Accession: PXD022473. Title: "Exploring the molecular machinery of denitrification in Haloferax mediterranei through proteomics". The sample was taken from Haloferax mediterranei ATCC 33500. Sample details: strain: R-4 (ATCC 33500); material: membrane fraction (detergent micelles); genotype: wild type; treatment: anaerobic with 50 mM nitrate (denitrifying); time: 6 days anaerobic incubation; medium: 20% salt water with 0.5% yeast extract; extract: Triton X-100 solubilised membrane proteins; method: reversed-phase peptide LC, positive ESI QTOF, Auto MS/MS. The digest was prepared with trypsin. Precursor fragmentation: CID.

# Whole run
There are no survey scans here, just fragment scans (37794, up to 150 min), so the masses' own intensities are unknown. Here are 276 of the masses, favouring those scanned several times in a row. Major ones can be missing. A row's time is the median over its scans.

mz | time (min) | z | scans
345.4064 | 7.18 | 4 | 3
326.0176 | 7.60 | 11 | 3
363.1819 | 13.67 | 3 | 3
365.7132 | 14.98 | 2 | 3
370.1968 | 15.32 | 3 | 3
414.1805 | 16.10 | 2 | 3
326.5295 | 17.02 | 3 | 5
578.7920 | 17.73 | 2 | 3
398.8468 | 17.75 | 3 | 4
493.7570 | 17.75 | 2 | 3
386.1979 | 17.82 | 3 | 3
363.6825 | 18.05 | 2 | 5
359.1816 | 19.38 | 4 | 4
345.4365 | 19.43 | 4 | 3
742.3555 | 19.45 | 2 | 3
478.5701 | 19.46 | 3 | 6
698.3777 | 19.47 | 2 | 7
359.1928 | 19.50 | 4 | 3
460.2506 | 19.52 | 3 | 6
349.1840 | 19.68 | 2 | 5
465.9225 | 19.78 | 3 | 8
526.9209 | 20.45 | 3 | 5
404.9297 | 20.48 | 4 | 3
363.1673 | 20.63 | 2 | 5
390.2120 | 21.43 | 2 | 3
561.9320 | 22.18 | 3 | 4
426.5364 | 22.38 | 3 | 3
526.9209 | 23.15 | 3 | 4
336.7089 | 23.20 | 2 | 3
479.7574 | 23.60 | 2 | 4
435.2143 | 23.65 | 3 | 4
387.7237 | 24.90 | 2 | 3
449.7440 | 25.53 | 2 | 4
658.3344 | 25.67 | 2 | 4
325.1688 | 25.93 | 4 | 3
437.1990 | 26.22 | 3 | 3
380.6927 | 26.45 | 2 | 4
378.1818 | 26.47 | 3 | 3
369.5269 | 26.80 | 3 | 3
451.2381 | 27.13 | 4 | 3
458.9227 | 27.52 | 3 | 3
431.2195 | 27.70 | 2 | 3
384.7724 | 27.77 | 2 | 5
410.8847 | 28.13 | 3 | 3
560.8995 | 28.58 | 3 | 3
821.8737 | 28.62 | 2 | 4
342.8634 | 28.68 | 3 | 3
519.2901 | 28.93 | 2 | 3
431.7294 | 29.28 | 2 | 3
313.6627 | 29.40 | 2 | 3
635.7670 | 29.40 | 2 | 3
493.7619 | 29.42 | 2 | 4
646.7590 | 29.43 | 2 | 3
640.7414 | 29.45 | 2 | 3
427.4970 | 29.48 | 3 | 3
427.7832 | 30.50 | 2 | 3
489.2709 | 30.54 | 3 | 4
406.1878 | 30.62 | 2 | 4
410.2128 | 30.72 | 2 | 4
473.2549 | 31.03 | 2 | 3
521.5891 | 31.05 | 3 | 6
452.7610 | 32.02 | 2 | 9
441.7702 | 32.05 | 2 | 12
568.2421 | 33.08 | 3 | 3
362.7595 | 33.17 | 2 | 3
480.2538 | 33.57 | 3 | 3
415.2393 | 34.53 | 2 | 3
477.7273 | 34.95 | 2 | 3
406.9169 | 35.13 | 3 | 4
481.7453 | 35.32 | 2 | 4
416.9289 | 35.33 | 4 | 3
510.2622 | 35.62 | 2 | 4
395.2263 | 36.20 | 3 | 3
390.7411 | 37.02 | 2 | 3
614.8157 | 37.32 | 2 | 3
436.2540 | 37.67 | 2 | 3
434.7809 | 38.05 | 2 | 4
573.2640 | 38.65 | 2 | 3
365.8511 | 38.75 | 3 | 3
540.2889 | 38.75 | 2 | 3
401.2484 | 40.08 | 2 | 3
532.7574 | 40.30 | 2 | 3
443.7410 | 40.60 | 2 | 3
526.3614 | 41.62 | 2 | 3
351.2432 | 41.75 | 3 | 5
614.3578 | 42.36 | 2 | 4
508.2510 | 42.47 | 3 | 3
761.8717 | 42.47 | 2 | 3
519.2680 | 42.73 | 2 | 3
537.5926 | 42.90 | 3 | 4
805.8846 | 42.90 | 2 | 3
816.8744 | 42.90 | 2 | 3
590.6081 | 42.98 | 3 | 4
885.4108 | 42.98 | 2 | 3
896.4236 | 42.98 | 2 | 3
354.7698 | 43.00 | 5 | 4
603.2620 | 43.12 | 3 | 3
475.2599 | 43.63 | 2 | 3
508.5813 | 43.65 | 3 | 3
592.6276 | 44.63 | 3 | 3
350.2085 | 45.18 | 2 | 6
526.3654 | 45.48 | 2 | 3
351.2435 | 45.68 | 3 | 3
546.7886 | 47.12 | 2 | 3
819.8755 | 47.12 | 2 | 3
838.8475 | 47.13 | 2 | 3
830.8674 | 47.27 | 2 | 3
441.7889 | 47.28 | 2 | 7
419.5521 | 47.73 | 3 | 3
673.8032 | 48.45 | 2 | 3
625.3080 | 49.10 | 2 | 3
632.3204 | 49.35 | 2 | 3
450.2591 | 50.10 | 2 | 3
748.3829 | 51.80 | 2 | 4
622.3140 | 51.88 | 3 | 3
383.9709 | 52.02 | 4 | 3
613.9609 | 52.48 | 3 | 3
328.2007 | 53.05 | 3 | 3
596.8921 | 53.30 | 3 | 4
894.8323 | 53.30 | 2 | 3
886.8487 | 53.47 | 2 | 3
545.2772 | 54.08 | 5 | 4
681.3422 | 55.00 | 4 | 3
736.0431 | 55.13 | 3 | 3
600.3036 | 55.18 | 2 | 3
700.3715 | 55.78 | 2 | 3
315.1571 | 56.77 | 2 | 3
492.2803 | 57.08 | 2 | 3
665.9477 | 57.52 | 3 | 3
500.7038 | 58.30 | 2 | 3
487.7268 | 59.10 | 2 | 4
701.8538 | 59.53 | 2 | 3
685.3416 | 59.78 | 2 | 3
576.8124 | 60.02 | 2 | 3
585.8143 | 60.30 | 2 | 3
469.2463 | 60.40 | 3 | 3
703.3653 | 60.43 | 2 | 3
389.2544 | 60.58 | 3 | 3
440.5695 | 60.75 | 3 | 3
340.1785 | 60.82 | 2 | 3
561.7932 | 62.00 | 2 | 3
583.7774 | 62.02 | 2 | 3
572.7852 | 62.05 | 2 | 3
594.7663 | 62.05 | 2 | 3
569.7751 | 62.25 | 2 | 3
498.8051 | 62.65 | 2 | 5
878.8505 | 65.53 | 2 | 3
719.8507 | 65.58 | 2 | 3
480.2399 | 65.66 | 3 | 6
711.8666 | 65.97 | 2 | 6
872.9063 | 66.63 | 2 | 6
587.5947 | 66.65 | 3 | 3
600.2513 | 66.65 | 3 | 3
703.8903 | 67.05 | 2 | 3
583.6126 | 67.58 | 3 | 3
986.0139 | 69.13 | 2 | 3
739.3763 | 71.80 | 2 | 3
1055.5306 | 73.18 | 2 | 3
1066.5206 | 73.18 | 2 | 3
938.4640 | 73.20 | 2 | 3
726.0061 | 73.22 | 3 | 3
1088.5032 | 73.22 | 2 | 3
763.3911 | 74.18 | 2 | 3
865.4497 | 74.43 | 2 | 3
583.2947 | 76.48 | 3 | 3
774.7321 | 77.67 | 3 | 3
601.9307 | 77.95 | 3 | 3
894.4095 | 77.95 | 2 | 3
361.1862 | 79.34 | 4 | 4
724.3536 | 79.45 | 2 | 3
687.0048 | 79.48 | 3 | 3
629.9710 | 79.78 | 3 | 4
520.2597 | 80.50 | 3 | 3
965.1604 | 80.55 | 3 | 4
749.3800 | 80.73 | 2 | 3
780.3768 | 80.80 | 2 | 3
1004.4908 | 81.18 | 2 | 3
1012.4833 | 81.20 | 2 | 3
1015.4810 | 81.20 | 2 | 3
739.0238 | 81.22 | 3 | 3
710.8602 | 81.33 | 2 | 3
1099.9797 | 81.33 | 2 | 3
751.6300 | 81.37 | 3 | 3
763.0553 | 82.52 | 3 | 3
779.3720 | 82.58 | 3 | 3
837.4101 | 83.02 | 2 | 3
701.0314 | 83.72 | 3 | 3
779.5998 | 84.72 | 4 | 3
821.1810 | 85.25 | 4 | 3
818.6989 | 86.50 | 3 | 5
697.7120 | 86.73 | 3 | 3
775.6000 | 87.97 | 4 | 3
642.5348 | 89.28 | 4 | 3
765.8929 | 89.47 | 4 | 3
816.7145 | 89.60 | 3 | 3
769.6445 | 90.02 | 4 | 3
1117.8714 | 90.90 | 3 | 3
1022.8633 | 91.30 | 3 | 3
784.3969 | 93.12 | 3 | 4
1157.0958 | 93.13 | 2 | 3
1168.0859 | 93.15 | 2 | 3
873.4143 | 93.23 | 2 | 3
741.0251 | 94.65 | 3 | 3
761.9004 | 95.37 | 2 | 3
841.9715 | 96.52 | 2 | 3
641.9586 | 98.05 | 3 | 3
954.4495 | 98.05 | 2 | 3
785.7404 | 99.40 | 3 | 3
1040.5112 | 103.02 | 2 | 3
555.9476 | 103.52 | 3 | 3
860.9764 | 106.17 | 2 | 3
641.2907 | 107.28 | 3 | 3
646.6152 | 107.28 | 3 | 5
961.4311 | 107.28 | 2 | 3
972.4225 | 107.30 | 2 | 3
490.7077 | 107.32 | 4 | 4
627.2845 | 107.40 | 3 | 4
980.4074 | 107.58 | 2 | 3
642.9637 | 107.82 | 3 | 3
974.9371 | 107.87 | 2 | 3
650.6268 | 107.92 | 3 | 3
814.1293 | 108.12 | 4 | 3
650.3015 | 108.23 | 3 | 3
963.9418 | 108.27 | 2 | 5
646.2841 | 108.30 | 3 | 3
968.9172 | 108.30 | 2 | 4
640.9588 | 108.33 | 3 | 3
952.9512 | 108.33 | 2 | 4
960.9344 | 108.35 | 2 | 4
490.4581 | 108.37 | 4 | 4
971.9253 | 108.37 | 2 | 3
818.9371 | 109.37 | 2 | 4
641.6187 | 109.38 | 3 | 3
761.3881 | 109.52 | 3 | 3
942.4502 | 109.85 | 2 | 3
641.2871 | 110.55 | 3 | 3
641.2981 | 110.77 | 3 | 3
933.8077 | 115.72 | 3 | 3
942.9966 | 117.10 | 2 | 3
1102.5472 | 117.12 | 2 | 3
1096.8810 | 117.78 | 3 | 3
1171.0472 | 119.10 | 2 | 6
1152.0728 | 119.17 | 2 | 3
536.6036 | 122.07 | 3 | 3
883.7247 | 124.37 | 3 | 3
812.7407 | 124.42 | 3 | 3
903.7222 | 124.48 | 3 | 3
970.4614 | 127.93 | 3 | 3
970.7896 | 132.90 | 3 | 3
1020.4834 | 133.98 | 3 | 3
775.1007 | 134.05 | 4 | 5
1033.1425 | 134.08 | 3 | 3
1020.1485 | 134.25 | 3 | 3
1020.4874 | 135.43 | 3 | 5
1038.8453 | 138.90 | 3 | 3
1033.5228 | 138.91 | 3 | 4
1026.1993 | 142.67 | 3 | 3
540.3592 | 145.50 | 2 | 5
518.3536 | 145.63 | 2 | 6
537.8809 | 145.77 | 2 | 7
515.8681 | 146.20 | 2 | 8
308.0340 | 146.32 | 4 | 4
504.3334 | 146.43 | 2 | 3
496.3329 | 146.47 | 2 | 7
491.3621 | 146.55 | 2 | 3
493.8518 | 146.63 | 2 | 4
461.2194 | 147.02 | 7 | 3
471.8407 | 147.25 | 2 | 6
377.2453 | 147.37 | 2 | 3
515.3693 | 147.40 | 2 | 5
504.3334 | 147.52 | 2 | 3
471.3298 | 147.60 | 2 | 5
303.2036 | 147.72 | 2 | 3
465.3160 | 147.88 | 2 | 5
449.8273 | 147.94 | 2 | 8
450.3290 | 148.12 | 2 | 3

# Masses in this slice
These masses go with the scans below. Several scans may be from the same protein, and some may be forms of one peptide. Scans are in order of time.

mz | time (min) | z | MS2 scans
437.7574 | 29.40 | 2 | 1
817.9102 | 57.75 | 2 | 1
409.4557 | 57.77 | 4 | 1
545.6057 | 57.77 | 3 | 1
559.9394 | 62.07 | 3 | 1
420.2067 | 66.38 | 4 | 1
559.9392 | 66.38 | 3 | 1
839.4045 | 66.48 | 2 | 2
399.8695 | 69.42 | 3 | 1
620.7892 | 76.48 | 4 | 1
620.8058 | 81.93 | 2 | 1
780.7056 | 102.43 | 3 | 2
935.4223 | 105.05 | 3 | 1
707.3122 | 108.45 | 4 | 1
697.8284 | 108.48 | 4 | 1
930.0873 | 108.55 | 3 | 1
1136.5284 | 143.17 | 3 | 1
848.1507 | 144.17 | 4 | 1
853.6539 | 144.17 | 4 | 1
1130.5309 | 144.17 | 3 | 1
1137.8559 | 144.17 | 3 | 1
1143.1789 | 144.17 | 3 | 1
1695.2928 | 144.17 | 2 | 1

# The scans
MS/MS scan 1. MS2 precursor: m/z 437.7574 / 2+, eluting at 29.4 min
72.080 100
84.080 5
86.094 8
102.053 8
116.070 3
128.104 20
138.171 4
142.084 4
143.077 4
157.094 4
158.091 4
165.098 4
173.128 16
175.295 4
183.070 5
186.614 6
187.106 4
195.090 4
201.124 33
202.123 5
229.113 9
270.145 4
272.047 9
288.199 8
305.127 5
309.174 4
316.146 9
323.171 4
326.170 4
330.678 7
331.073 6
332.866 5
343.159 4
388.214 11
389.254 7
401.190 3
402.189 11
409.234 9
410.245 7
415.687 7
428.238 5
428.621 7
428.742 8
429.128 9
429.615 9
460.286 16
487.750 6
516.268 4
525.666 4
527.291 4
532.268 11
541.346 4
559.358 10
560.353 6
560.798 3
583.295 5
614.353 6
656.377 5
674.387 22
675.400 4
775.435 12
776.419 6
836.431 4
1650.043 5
Interpreted peaks:
ion	m/z
imm(V)	72.080
imm(L/I)	86.094
y1-NH3	158.091
a2	173.128
b2	201.124
y2	288.199
b3	316.146
y7(2+)	388.214
y3	389.254
parent-H2O(2+)	428.742
y4	460.286
y5-H2O	541.346
y5	559.358
y6-H2O	656.377
y6	674.387
y7	775.435
Likeliest peptide: VTDVATLR
Probability correct: 99%
Other contenders: n/a
From: Gas vesicle protein C (gvpC, Q02228)

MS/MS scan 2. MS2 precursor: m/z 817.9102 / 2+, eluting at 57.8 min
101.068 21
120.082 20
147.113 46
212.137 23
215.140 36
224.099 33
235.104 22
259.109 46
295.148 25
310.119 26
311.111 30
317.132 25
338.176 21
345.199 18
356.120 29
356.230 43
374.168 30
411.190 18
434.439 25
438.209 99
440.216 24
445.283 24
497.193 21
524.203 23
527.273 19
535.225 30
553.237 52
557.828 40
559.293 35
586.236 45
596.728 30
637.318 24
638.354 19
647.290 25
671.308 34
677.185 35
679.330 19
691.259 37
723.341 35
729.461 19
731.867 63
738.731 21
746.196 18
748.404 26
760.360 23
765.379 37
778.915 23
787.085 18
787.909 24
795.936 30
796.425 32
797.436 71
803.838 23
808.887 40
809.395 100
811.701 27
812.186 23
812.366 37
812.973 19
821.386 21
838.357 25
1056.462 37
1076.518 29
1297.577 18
Interpreted peaks:
ion	m/z
imm(F)	120.082
b3	310.119
y2	338.176
b4	438.209
b5-H2O	535.225
b5	553.237
b7	723.341
y12(2+)	731.867
y6	797.436
parent-H2O(2+)	808.887
parent-NH3(2+)	809.395
b8	838.357
b10	1056.462
Likeliest peptide: DGHKDVADAFLQYR
Probability correct: 90%
Other contenders: n/a
From: Gas vesicle protein C (gvpC, Q02228)

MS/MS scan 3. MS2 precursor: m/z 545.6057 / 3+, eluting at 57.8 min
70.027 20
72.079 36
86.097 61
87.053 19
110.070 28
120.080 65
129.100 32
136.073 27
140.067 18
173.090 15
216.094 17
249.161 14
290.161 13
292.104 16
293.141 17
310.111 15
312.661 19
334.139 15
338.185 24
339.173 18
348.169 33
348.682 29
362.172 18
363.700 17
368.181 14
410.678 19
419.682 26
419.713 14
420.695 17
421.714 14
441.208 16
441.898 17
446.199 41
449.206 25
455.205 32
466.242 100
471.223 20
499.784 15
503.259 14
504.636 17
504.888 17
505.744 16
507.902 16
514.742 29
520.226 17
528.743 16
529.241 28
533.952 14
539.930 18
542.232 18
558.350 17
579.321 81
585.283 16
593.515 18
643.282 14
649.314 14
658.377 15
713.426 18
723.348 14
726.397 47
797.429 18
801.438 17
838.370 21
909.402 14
Same neutral mass as scan 2, at another charge and at about the same time. Shared peaks include that scan's b3, b7, b8, y2 and y6.
Interpreted peaks:
ion	m/z
imm(V)	72.079
imm(L/I)	86.097
imm(H)	110.070
imm(F)	120.080
imm(Y)	136.073
y4(2+)	290.161
b3-H2O	292.104
b3	310.111
internal-DAF	334.139
y2	338.185
b7(2+)	362.172
y5(2+)	363.700
b8-H2O(2+)	410.678
b8(2+)	419.682
b9-H2O(2+)	446.199
y3-NH3	449.206
b9(2+)	455.205
y3	466.242
b10-NH3(2+)	520.226
b10(2+)	528.743
parent-NH3(3+)	539.930
y4	579.321
b11(2+)	585.283
b12(2+)	649.314
b7	723.348
y5	726.397
y6	797.429
b8	838.370
b9	909.402
Likeliest peptide: DGHKDVADAFLQYR
Probability correct: 99%
Other contenders: n/a
From: Gas vesicle protein C (gvpC, Q02228)

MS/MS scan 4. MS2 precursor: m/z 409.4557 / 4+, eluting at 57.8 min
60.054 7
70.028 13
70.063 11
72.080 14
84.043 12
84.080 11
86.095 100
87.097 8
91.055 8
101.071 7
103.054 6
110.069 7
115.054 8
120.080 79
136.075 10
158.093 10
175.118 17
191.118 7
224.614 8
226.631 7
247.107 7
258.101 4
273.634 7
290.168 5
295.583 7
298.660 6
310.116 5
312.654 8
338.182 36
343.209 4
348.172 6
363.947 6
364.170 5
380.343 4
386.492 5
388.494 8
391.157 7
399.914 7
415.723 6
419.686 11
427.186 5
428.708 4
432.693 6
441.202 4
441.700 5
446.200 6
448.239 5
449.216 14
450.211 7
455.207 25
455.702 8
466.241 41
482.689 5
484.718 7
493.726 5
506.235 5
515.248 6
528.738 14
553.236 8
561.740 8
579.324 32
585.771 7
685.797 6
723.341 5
Same neutral mass as scan 3, at another charge and at about the same time. The peaks in common include that scan's b7, b8(2+), b9(2+), b10(2+), y2, y3, y4 and y4(2+).
Interpreted peaks:
ion	m/z
imm(V)	72.080
imm(K-NH3)	84.080
imm(L/I)	86.095
imm(L/I) 13C	87.097
imm(Q)	101.071
imm(H)	110.069
imm(F)	120.080
imm(Y)	136.075
y1-NH3	158.093
y1	175.118
y4(2+)	290.168
b3	310.116
y2	338.182
b8(2+)	419.686
b9-H2O(2+)	446.200
y3-NH3	449.216
b9(2+)	455.207
y3	466.241
b10(2+)	528.738
b5	553.236
y4	579.324
b7	723.341
Likeliest peptide: DGHKDVADAFLQYR
Probability correct: 99%
Other contenders: n/a
From: Gas vesicle protein C (gvpC, Q02228)

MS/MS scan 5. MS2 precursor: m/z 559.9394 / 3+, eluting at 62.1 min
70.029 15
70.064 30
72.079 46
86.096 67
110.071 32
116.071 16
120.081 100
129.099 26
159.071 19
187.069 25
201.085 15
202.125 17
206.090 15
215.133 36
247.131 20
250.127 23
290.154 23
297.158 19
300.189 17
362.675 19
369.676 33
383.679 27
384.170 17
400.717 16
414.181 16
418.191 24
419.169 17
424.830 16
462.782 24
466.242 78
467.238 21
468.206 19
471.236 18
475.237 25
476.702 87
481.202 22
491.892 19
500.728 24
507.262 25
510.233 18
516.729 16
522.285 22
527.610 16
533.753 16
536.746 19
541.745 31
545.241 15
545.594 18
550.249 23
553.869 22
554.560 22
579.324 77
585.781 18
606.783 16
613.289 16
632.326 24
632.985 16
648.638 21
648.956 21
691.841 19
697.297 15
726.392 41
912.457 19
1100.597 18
Interpreted peaks: no ion series assigned
Likeliest peptide: no reliable match

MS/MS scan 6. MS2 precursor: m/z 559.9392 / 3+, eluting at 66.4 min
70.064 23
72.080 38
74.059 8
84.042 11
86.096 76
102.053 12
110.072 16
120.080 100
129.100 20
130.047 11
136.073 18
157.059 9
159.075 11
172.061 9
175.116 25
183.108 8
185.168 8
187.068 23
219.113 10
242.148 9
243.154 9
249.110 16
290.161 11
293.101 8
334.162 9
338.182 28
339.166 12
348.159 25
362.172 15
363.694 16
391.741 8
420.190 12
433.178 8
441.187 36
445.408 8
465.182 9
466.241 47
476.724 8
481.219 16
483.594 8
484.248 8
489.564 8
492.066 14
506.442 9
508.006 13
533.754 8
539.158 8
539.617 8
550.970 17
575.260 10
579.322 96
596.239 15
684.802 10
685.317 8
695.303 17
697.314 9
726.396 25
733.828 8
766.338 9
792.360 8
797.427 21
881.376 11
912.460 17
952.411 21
Relative to scan 2, the neutral mass is about 42.99 Da heavier. Shared peaks include scan 2's y2 and y6. Moved by the same mass: that scan's b5 to 596.239, b7 to 766.338.
Interpreted peaks:
ion	m/z
imm(V)	72.080
imm(L/I)	86.096
imm(H)	110.072
imm(F)	120.080
imm(Y)	136.073
y1	175.116
internal-AF	219.113
internal-LQ	242.148
y4(2+)	290.161
y2	338.182
b6(2+)	348.159
y5(2+)	363.694
b8(2+)	441.187
y3	466.241
b4	481.219
y4	579.322
b5	596.239
b6	695.303
y5	726.396
b7	766.338
y6	797.427
b8	881.376
y7	912.460
b9	952.411
Likeliest peptide: DGHK(carb)DVADAFLQYR
Probability correct: 75%
Other contenders: (carb)-DGHKDVADAFLQYR (prob. 10%)
The fragments leave the site open.
From: Gas vesicle protein C (gvpC, Q02228)

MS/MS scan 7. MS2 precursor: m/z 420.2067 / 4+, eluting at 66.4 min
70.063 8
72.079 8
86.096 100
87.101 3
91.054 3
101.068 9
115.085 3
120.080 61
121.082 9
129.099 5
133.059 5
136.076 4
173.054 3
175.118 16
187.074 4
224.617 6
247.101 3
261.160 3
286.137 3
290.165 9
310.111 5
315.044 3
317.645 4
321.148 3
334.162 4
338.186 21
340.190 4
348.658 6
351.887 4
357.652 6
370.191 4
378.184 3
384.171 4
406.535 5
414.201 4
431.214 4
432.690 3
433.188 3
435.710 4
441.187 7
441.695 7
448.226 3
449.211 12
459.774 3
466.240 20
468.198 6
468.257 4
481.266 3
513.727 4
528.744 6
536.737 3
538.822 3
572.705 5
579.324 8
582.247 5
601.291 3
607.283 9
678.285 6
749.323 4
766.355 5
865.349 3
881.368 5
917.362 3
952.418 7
Compared with scan 3, this peptide measures about 43.00 Da heavier. The peaks in common include that scan's b3, y2, y3, y4 and y4(2+). Moved by the same mass, divided by the ion's charge: that scan's b7 to 766.355, b8 to 881.368, b8(2+) to 441.187, b9 to 952.418.
Interpreted peaks:
ion	m/z
imm(V)	72.079
imm(L/I)	86.096
imm(L/I) 13C	87.101
imm(F)	120.080
imm(F) 13C	121.082
imm(Y)	136.076
b2	173.054
y1	175.118
internal-FL	261.160
internal-DVA	286.137
y4(2+)	290.165
b3	310.111
y2	338.186
b8(2+)	441.187
y7-NH3(2+)	448.226
y3-NH3	449.211
y3	466.240
b9-NH3(2+)	468.198
y4	579.324
b6-NH3	678.285
b7-NH3	749.323
b7	766.355
b8	881.368
b9	952.418
Likeliest peptide: DGHK(carb)DVADAFLQYR
Probability correct: 85%
Other contenders: n/a
From: Gas vesicle protein C (gvpC, Q02228)

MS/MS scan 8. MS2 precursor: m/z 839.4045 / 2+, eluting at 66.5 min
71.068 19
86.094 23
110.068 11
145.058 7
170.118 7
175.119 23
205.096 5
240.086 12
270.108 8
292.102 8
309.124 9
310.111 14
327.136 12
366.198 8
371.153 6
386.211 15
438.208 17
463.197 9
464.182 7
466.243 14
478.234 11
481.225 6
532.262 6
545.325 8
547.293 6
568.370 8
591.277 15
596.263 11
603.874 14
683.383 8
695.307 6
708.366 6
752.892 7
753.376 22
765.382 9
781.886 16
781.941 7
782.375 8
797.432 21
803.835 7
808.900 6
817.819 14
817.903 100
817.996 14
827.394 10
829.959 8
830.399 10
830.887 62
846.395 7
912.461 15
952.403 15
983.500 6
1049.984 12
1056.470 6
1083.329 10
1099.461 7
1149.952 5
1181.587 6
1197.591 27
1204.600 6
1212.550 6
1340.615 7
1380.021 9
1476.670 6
The same neutral mass as scan 7, in a different charge state and at about the same time. Shared peaks include scan 7's b3, b9, y1 and y3.
Interpreted peaks:
ion	m/z
imm(L/I)	86.094
a2	145.058
y1	175.119
b3-H2O	292.102
b3	310.111
b4-H2O	463.197
b4-NH3	464.182
y3	466.243
b4	481.225
b6	695.307
y12(2+)	753.376
y13(2+)	781.886
y6	797.432
parent-H2O(2+)	830.399
parent-NH3(2+)	830.887
y7	912.461
b9	952.403
y8	983.500
b10	1099.461
y10	1197.591
b11	1212.550
b12	1340.615
Likeliest peptide: DGHK(carb)DVADAFLQYR
Probability correct: 90%
Other contenders: n/a
From: Gas vesicle protein C (gvpC, Q02228)

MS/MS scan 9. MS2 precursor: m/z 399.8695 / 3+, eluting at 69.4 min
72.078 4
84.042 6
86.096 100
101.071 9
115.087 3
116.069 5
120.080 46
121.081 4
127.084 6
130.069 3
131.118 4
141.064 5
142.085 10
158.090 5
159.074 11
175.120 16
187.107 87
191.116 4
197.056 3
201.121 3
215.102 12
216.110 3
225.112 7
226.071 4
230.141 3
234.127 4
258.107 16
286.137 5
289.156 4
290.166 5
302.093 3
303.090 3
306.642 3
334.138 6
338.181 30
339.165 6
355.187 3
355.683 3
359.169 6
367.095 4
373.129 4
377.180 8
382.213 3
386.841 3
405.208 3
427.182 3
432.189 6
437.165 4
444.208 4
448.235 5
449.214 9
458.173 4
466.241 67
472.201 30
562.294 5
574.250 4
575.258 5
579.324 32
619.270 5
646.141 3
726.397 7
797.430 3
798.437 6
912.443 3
Relative to scan 4, this peptide measures about 437.21 Da lighter. The peaks in common include scan 4's y1, y2, y3, y4 and y4(2+). Moved by the same mass: scan 4's b7 to 286.137 (b3 here).
Interpreted peaks:
ion	m/z
imm(V)	72.078
imm(L/I)	86.096
imm(Q)	101.071
imm(F)	120.080
imm(F) 13C	121.081
y1-NH3	158.090
y1	175.120
a2	187.107
b2	215.102
y3-NH3(2+)	225.112
internal-ADA	258.107
b3	286.137
y4(2+)	290.166
internal-DAF	334.138
y2	338.181
y5-NH3(2+)	355.187
a5	444.208
y3-NH3	449.214
y3	466.241
b5	472.201
y4-NH3	562.294
y4	579.324
b6	619.270
y5	726.397
y6	797.430
y7	912.443
Likeliest peptide: DVADAFLQYR
Probability correct: 99%
Other contenders: n/a
From: Gas vesicle protein C (gvpC, Q02228)

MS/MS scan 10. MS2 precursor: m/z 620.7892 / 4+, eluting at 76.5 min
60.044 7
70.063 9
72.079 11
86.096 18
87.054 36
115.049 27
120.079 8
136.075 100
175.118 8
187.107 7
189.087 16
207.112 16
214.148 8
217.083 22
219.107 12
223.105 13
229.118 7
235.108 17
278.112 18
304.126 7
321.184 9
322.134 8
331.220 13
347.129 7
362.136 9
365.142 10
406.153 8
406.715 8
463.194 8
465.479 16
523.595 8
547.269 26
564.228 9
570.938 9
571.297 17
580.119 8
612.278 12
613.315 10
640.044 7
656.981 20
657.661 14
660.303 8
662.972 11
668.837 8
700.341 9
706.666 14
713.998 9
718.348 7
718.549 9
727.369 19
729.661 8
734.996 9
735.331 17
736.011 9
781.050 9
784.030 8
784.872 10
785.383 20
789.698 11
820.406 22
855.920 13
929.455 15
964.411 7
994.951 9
Interpreted peaks:
ion	m/z
imm(S)	60.044
imm(V)	72.079
a1	87.054
b1	115.049
imm(F)	120.079
imm(Y)	136.075
y1	175.118
internal-SV	187.107
internal-TS	189.087
internal-SE	217.083
internal-VE	229.118
b2	278.112
y2	331.220
b3-H2O	347.129
b3	365.142
y13(3+)	523.595
y14(3+)	547.269
y15(3+)	570.938
y10(2+)	613.315
y11-H2O(2+)	668.837
y12(2+)	727.369
y19(3+)	734.996
y19(3+) 13C	735.331
y13(2+)	784.872
y14(2+)	820.406
y15(2+)	855.920
y16(2+)	929.455
Likeliest peptide: (carb)-AYSEEFAADVEHFHTSVADRR
Probability correct: 65%
Other contenders: n/a
From: Gas vesicle protein C (gvpC, Q02228), if the peptide is right

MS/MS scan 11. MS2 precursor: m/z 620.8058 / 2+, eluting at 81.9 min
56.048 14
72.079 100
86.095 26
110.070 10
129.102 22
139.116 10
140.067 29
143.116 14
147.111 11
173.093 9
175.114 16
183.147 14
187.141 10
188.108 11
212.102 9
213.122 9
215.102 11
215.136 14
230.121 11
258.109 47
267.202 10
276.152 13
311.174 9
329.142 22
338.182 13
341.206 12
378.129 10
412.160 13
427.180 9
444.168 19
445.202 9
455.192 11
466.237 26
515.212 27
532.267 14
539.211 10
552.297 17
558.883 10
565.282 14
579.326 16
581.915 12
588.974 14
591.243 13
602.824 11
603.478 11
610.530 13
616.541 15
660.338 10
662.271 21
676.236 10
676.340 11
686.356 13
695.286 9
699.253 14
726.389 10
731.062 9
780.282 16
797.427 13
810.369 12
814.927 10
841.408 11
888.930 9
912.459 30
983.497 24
Relative to scan 9, this peptide measures about 43.01 Da heavier. The peaks in common include that scan's y2, y3, y4, y5, y6 and y7. Shifted by that mass: scan 9's b2 to 258.109, b3 to 329.142, b5 to 515.212, b6 to 662.271.
Interpreted peaks:
ion	m/z
imm(V)	72.079
imm(L/I)	86.095
b2	258.109
b3	329.142
y2	338.182
b4	444.168
y3	466.237
b5	515.212
y4	579.326
b6	662.271
y5	726.389
y6	797.427
y7	912.459
y8	983.497
Likeliest peptide: (carb)-DVADAFLQYR
Probability correct: 90%
Other contenders: n/a
From: Gas vesicle protein C (gvpC, Q02228)

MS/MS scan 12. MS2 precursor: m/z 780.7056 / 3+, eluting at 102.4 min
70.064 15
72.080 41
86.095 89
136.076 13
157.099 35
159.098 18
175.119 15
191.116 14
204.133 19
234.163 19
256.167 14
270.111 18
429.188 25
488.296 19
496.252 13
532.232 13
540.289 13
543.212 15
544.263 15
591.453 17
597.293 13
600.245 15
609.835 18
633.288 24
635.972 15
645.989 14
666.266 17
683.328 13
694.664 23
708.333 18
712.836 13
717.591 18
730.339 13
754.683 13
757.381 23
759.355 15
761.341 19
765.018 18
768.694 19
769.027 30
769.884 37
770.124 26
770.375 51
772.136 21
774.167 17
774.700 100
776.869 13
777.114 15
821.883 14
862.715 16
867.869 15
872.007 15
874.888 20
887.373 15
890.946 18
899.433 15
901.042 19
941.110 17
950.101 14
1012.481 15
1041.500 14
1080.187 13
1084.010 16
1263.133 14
Interpreted peaks: no ion series assigned
Likeliest peptide: no confident match

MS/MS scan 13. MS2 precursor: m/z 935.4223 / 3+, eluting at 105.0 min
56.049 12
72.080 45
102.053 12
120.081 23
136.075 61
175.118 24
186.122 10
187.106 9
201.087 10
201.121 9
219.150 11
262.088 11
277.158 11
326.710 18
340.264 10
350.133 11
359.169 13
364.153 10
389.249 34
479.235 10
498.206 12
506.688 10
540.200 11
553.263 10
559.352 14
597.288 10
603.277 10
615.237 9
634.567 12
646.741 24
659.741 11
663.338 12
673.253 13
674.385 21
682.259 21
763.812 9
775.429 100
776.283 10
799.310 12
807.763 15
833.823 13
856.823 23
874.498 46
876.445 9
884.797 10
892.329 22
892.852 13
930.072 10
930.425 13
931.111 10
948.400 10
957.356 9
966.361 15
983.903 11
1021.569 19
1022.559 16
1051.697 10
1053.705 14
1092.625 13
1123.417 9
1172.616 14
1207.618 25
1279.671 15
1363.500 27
Compared with scan 1, the neutral mass is about 1929.74 Da heavier. The peaks in common include that scan's y3, y5, y6 and y7.
Interpreted peaks:
ion	m/z
imm(V)	72.080
imm(F)	120.081
imm(Y)	136.075
y1	175.118
y3-H2O(2+)	186.122
b2	201.087
internal-VT	201.121
internal-DAY	350.133
y3	389.249
b9-H2O(2+)	506.688
y5	559.352
b11(2+)	646.741
b12-H2O(2+)	673.253
y6	674.385
b12(2+)	682.259
y7	775.429
b14(2+)	799.310
b15(2+)	856.823
y8	874.498
b16(2+)	892.329
y9	1021.569
y11	1207.618
b12	1363.500
Likeliest peptide: AEM(ox)DETHEAFDAYADAFVTDVATLR
Probability correct: 99%
Other contenders: n/a
From: Gas vesicle protein C (gvpC, Q02228)

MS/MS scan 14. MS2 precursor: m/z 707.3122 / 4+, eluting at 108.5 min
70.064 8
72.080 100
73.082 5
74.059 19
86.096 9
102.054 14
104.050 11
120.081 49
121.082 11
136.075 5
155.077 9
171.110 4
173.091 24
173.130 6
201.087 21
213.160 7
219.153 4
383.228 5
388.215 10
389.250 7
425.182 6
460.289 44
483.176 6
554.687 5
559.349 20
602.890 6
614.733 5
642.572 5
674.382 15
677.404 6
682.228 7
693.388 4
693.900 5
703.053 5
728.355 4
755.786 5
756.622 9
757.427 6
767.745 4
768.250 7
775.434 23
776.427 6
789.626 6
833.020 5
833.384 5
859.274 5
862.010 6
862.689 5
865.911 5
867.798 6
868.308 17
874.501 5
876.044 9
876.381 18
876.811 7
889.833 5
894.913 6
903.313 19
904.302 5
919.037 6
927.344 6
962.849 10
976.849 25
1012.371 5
Interpreted peaks:
ion	m/z
imm(V)	72.080
imm(V) 13C	73.082
imm(T)	74.059
imm(L/I)	86.096
imm(E)	102.054
imm(M)	104.050
imm(F)	120.081
imm(Y)	136.075
a2	173.091
b2	201.087
y7(2+)	388.215
y3	389.250
y4	460.289
y5	559.349
y6	674.382
parent-NH3(4+)	703.053
y7-H2O	757.427
y7	775.434
b15(2+)	867.798
y8	874.501
y23(3+)	876.044
y23(3+) 13C	876.381
b17(2+)	976.849
Likeliest peptide: AEM(ox)DETHEAFDAYADAFVTDVATLR plus a sodium ion in place of a proton (+21.982 Da), site not determined
Probability correct: 40%
Other contenders: n/a
From: Gas vesicle protein C (gvpC, Q02228), if the peptide is right

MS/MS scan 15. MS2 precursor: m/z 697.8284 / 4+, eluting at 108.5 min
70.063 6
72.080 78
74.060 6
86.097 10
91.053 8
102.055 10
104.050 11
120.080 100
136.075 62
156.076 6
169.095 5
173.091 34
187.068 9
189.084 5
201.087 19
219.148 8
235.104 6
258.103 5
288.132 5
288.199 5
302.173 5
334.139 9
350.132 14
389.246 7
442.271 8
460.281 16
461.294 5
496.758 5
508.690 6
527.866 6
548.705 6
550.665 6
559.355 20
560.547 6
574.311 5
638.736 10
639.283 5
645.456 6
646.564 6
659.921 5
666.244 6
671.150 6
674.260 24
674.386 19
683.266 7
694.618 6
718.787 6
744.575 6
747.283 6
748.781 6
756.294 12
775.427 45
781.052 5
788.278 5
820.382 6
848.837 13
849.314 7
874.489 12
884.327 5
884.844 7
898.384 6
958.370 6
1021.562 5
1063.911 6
Against scan 13, the neutral mass is about 15.96 Da lighter. The peaks in common include that scan's b2, y3, y5, y6, y7, y8 and y9. Shifted by that mass, divided by the ion's charge: scan 13's b15(2+) to 848.837.
Interpreted peaks:
ion	m/z
imm(V)	72.080
imm(T)	74.060
imm(L/I)	86.097
imm(E)	102.055
imm(M)	104.050
imm(F)	120.080
imm(Y)	136.075
a2	173.091
internal-DA	187.068
b2	201.087
internal-AY	235.104
y2	288.199
internal-AFD	334.139
internal-DAY	350.132
y3	389.246
y4-H2O	442.271
y4	460.281
y5	559.355
b11(2+)	638.736
b12(2+)	674.260
y6	674.386
y7	775.427
b15(2+)	848.837
y8	874.489
b16(2+)	884.327
y9	1021.562
Likeliest peptide: AEMDETHEAFDAYADAFVTDVATLR
Probability correct: 90%
Other contenders: n/a
From: Gas vesicle protein C (gvpC, Q02228)

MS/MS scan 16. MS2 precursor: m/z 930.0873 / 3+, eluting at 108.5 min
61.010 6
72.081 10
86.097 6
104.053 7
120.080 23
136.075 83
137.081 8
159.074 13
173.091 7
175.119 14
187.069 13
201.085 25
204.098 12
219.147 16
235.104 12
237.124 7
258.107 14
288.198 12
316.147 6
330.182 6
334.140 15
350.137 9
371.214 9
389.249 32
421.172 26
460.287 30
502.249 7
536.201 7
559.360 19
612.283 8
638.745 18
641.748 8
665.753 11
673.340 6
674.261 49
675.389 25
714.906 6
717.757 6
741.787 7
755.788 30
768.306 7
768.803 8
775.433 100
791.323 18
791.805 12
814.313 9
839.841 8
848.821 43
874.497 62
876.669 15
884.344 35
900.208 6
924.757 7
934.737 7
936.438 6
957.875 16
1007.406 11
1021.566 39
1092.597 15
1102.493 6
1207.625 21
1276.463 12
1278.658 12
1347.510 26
Same neutral mass as scan 15, in a different charge state and at about the same time. Shared peaks include scan 15's b16(2+), y2, y3, y4, y5, y7, y8 and y9.
Interpreted peaks:
ion	m/z
imm(V)	72.081
imm(L/I)	86.097
imm(M)	104.053
imm(F)	120.080
imm(Y)	136.075
a2	173.091
y1	175.119
internal-DA	187.069
b2	201.085
internal-ADA	258.107
y2	288.198
internal-VTD	316.147
internal-AFD	334.140
y3	389.249
internal-DAYA	421.172
y4	460.287
y5	559.360
b11(2+)	638.745
b12(2+)	674.261
b13(2+)	755.788
y7	775.433
b14(2+)	791.323
b7	814.313
b15(2+)	848.821
y8	874.497
b16(2+)	884.344
b17(2+)	957.875
b18(2+)	1007.406
y9	1021.566
y10	1092.597
y11	1207.625
b11	1276.463
y12	1278.658
b12	1347.510
Likeliest peptide: AEMDETHEAFDAYADAFVTDVATLR
Probability correct: 99%
Other contenders: n/a
From: Gas vesicle protein C (gvpC, Q02228)

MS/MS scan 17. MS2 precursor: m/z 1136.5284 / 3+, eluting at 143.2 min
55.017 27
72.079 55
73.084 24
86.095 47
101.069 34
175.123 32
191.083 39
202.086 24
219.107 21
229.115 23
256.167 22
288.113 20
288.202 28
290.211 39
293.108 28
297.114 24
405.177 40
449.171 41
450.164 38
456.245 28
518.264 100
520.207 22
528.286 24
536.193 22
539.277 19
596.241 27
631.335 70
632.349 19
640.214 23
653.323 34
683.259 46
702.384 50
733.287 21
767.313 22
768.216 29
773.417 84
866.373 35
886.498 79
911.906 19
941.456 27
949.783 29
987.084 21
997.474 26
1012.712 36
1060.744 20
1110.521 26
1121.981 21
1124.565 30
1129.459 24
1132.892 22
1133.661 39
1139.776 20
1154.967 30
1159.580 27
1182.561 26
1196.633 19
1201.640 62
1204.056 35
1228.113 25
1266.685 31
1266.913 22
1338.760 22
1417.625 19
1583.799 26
Interpreted peaks:
ion	m/z
imm(V)	72.079
imm(L/I)	86.095
internal-LAA	256.167
y2	288.202
internal-AFDA	405.177
b4	449.171
y4	518.264
b5	520.207
y5	631.335
b6	683.259
y6	702.384
y7	773.417
y8	886.498
y11	1201.640
y22-NH3(2+)	1204.056
Likeliest peptide: DAFDAYADIFATDVAEM(ox)QDVSDLLAAIDDLR at M+2
Probability correct: 70%
Other contenders: DAFDAYADIFATDVAEM(ox)Q(deam)DVSDLLAAIDDLR at M+1 (prob. 20%)
Either deamidation, or the instrument picked a heavier isotope.
From: Gas vesicle protein C (gvpC, Q02228)

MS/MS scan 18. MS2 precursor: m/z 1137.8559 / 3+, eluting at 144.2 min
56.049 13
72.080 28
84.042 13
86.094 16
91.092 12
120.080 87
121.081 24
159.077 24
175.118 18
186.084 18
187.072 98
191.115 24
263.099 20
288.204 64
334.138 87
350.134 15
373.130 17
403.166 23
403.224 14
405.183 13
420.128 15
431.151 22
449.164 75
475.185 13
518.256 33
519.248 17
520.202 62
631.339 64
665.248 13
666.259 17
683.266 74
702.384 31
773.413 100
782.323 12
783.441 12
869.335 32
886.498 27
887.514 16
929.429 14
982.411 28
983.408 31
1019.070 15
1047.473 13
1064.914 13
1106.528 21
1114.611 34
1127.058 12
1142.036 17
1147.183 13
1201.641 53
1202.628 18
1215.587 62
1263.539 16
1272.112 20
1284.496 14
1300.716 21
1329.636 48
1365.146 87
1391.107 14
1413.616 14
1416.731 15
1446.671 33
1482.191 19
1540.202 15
Interpreted peaks:
ion	m/z
imm(V)	72.080
imm(L/I)	86.094
imm(F)	120.080
a2	159.077
y1	175.118
b2	187.072
y2	288.204
b3	334.138
internal-DAY	350.134
y3	403.224
b4-H2O	431.151
b4	449.164
y4	518.256
b5	520.202
y5	631.339
b6-H2O	665.248
b6	683.266
y6	702.384
y7	773.413
b8	869.335
y8	886.498
b9	982.411
b9 13C	983.408
y19-NH3(2+)	1047.473
y20(2+)	1106.528
y10	1114.611
y21(2+)	1142.036
y11	1201.641
y22(2+)	1215.587
y23(2+)	1272.112
y12	1300.716
y24(2+)	1329.636
y25(2+)	1365.146
y26(2+)	1446.671
y27(2+)	1482.191
Likeliest peptide: DAFDAYADIFATDVAEMQDVSDLLAAIDDLR with a sodium ion in place of a proton (+21.982 Da) (unlocalised)
Probability correct: 90%
Other contenders: n/a
From: Gas vesicle protein C (gvpC, Q02228)

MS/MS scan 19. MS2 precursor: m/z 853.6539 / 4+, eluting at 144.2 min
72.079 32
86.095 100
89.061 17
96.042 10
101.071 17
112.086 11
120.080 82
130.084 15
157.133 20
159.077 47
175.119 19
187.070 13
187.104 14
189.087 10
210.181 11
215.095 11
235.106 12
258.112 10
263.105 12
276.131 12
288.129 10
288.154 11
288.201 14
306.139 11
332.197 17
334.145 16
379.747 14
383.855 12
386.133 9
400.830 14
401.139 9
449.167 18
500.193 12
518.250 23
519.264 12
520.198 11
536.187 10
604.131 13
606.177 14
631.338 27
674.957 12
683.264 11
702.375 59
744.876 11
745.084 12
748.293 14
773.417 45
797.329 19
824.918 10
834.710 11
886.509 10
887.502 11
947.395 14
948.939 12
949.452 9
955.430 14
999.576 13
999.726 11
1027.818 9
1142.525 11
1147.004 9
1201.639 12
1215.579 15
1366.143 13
The same neutral mass as scan 18, at another charge and at about the same time. A modification may sit on another residue here, which would move the fragments between the two sites. Recurring here: that scan's y2, y4, y5, y6, y7, y8, y11 and y22(2+).
Interpreted peaks:
ion	m/z
imm(V)	72.079
imm(L/I)	86.095
imm(Q)	101.071
imm(R-NH3)	112.086
imm(F)	120.080
a2	159.077
y1	175.119
b2	187.070
internal-AY	235.106
y2	288.201
internal-IFA	332.197
b3	334.145
b4	449.167
y4	518.250
b5	520.198
y5	631.338
b6	683.264
y6	702.375
y7	773.417
y8	886.509
y17(2+)	948.939
y9	999.576
y11	1201.639
y22(2+)	1215.579
Likeliest peptide: DAFDAYADIFATDVAEMQDVSDLLAAIDDLR, carrying a sodium ion in place of a proton (+21.982 Da) at an undetermined site
Probability correct: 90%
Other contenders: n/a
From: Gas vesicle protein C (gvpC, Q02228)

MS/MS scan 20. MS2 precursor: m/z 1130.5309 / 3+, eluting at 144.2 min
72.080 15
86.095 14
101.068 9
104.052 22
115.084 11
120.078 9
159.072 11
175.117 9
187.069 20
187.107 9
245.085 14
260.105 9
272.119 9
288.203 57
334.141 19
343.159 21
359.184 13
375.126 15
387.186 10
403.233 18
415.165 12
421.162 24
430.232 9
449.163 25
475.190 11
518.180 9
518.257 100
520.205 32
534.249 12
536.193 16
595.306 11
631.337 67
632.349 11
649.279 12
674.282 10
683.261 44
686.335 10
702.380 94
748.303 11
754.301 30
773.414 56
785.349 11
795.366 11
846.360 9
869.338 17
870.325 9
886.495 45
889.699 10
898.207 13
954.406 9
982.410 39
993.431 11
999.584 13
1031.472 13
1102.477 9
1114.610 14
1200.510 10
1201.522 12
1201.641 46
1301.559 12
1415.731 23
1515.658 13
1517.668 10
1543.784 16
Relative to scan 18, this peptide measures about 21.97 Da lighter. The peaks in common include scan 18's y3, y4, y5, y6, y7, y8, y10 and y11.
Interpreted peaks:
ion	m/z
imm(V)	72.080
imm(L/I)	86.095
imm(M)	104.052
imm(F)	120.078
y1	175.117
b2	187.069
internal-VS	187.107
internal-MQ	260.105
y2	288.203
b3	334.141
internal-QDV	343.159
internal-ATDV	387.186
y3	403.233
b4	449.163
y4	518.257
b5	520.205
y5	631.337
b6	683.261
y6	702.380
b7	754.301
y7	773.414
b8	869.338
y8	886.495
b9	982.410
y9	999.584
y10	1114.610
b11	1200.510
b11 13C	1201.522
y11	1201.641
b12	1301.559
y13	1415.731
b14	1515.658
y14	1543.784
Likeliest peptide: DAFDAYADIFATDVAEMQDVSDLLAAIDDLR
Probability correct: 99%
Other contenders: n/a
From: Gas vesicle protein C (gvpC, Q02228)

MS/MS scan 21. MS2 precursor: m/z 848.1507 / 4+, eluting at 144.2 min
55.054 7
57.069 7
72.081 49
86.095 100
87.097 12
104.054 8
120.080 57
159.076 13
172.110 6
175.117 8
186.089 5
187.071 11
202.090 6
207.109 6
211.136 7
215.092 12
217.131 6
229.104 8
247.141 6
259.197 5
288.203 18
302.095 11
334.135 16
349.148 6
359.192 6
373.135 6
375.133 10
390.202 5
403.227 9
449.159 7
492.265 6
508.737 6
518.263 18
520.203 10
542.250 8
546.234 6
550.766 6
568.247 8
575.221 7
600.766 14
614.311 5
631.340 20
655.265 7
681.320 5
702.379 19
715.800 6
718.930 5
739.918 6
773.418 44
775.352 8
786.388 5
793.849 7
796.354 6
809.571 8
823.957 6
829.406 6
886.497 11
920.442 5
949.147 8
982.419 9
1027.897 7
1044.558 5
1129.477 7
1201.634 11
The same neutral mass as scan 20, in a different charge state and at about the same time. Shared peaks include that scan's y2, y3, y4, y5, y6, y7, y8 and y11.
Interpreted peaks:
ion	m/z
imm(V)	72.081
imm(L/I)	86.095
imm(M)	104.054
imm(F)	120.080
a2	159.076
y1	175.117
b2	187.071
y2	288.203
b3	334.135
internal-MQD	375.133
y3	403.227
b4	449.159
y4	518.263
b5	520.203
y5-NH3	614.311
y5	631.340
y6	702.379
y7	773.418
y15-NH3(2+)	829.406
y8	886.497
b9	982.419
b10	1129.477
y11	1201.634
Likeliest peptide: DAFDAYADIFATDVAEMQDVSDLLAAIDDLR
Probability correct: 99%
Other contenders: n/a
From: Gas vesicle protein C (gvpC, Q02228)

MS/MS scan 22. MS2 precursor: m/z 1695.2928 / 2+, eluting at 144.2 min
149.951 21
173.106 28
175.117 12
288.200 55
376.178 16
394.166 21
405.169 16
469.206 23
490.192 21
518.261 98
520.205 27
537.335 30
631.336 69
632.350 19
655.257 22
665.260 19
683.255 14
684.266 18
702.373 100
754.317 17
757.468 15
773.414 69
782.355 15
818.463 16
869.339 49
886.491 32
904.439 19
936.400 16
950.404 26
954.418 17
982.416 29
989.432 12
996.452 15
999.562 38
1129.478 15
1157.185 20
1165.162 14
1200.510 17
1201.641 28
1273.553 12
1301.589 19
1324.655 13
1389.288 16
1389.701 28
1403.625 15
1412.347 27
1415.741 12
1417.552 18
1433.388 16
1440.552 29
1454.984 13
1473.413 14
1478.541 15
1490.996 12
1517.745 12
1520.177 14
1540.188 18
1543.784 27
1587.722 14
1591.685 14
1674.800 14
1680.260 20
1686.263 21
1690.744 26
The same neutral mass as scan 20, at another charge and at about the same time. The peaks in common include that scan's y4, y5, y6, y7, y8, y11, y13 and y14.
Interpreted peaks:
ion	m/z
y1	175.117
y2	288.200
y4	518.261
b5	520.205
y5	631.336
b6-H2O	665.260
b6	683.255
y6	702.373
b7	754.317
y7	773.414
b8	869.339
y8	886.491
a9	954.418
b9	982.416
b10	1129.478
b11	1200.510
y11	1201.641
b12	1301.589
y13	1415.741
y14	1543.784
parent-H2O(2+)	1686.263
Likeliest peptide: DAFDAYADIFATDVAEMQDVSDLLAAIDDLR
Probability correct: 99%
Other contenders: n/a
From: Gas vesicle protein C (gvpC, Q02228)

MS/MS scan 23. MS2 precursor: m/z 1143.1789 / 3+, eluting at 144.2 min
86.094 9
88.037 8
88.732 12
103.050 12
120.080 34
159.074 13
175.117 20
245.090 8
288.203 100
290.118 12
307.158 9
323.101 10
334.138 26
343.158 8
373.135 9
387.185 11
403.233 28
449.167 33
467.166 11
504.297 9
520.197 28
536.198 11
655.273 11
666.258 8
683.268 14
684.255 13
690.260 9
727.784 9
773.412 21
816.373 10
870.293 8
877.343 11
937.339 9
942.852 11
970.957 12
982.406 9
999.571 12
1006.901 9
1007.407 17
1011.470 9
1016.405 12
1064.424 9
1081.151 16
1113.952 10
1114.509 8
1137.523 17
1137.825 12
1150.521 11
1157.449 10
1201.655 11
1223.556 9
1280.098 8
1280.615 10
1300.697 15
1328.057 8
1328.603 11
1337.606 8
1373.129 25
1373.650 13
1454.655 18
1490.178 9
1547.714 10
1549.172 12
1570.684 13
Against scan 21, the neutral mass is about 37.94 Da heavier. The peaks in common include scan 21's b4, b5, b9, y1, y2, y3, y7 and y11.
Interpreted peaks:
ion	m/z
imm(L/I)	86.094
imm(F)	120.080
a2	159.074
y1	175.117
y2	288.203
b3	334.138
internal-QDV	343.158
y3	403.233
b4	449.167
b5	520.197
a6	655.273
b6	683.268
y7	773.412
b9	982.406
y9	999.571
y29(3+)	1081.151
y20(2+)	1114.509
parent-NH3(3+)	1137.523
y11	1201.655
y22(2+)	1223.556
y23(2+)	1280.098
y12	1300.697
y24-H2O(2+)	1328.603
y24(2+)	1337.606
y25(2+)	1373.129
y26(2+)	1454.655
y27(2+)	1490.178
y28(2+)	1547.714
Likeliest peptide: DAFDAYADIFATDVAEMQDVSDLLAAIDDLR, carrying a calcium ion in place of two protons (+37.947 Da) at an undetermined site
Probability correct: 90%
Other contenders: n/a
From: Gas vesicle protein C (gvpC, Q02228)

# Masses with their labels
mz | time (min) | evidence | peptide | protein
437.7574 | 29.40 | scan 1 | VTDVATLR | gvpC
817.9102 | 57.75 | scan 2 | DGHKDVADAFLQYR | gvpC
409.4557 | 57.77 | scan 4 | DGHKDVADAFLQYR | gvpC
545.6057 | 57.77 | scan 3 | DGHKDVADAFLQYR | gvpC
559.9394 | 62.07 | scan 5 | no label | -
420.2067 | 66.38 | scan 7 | DGHK(carb)DVADAFLQYR | gvpC
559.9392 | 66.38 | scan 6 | DGHK(carb)DVADAFLQYR (site uncertain) | gvpC
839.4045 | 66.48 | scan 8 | DGHK(carb)DVADAFLQYR | gvpC
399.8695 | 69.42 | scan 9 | DVADAFLQYR | gvpC
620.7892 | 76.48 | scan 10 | (carb)-AYSEEFAADVEHFHTSVADRR (uncertain) | gvpC, if the peptide is right
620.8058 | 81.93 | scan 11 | (carb)-DVADAFLQYR | gvpC
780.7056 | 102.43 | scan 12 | no label | -
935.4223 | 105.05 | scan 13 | AEM(ox)DETHEAFDAYADAFVTDVATLR | gvpC
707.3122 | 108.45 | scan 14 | AEM(ox)DETHEAFDAYADAFVTDVATLR with a sodium ion in place of a proton (+21.982 Da) (unlocalised) (only a guess) | gvpC, if the peptide is right
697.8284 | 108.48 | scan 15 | AEMDETHEAFDAYADAFVTDVATLR | gvpC
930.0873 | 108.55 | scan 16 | AEMDETHEAFDAYADAFVTDVATLR | gvpC
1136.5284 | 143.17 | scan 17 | DAFDAYADIFATDVAEM(ox)QDVSDLLAAIDDLR at M+2 (uncertain) | gvpC
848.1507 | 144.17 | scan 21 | DAFDAYADIFATDVAEMQDVSDLLAAIDDLR | gvpC
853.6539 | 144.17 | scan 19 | DAFDAYADIFATDVAEMQDVSDLLAAIDDLR and a sodium ion in place of a proton (+21.982 Da), position not fixed by the fragments | gvpC
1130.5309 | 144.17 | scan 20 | DAFDAYADIFATDVAEMQDVSDLLAAIDDLR | gvpC
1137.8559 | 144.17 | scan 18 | DAFDAYADIFATDVAEMQDVSDLLAAIDDLR with a sodium ion in place of a proton (+21.982 Da) (unlocalised) | gvpC
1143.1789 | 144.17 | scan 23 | DAFDAYADIFATDVAEMQDVSDLLAAIDDLR, carrying a calcium ion in place of two protons (+37.947 Da) at an undetermined site | gvpC
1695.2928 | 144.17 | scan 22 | DAFDAYADIFATDVAEMQDVSDLLAAIDDLR | gvpC

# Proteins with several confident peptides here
- Scans 1, 2, 3, 4, 6, 7, 8, 9, 11, 13, 15, 16, 17, 18, 19, 20, 21, 22 and 23: 5 peptides of Gas vesicle protein C (gvpC, Q02228). These scans cover residues 85-140 and 186-199 of its 381 residues. Scans 10 and 14 may belong here too.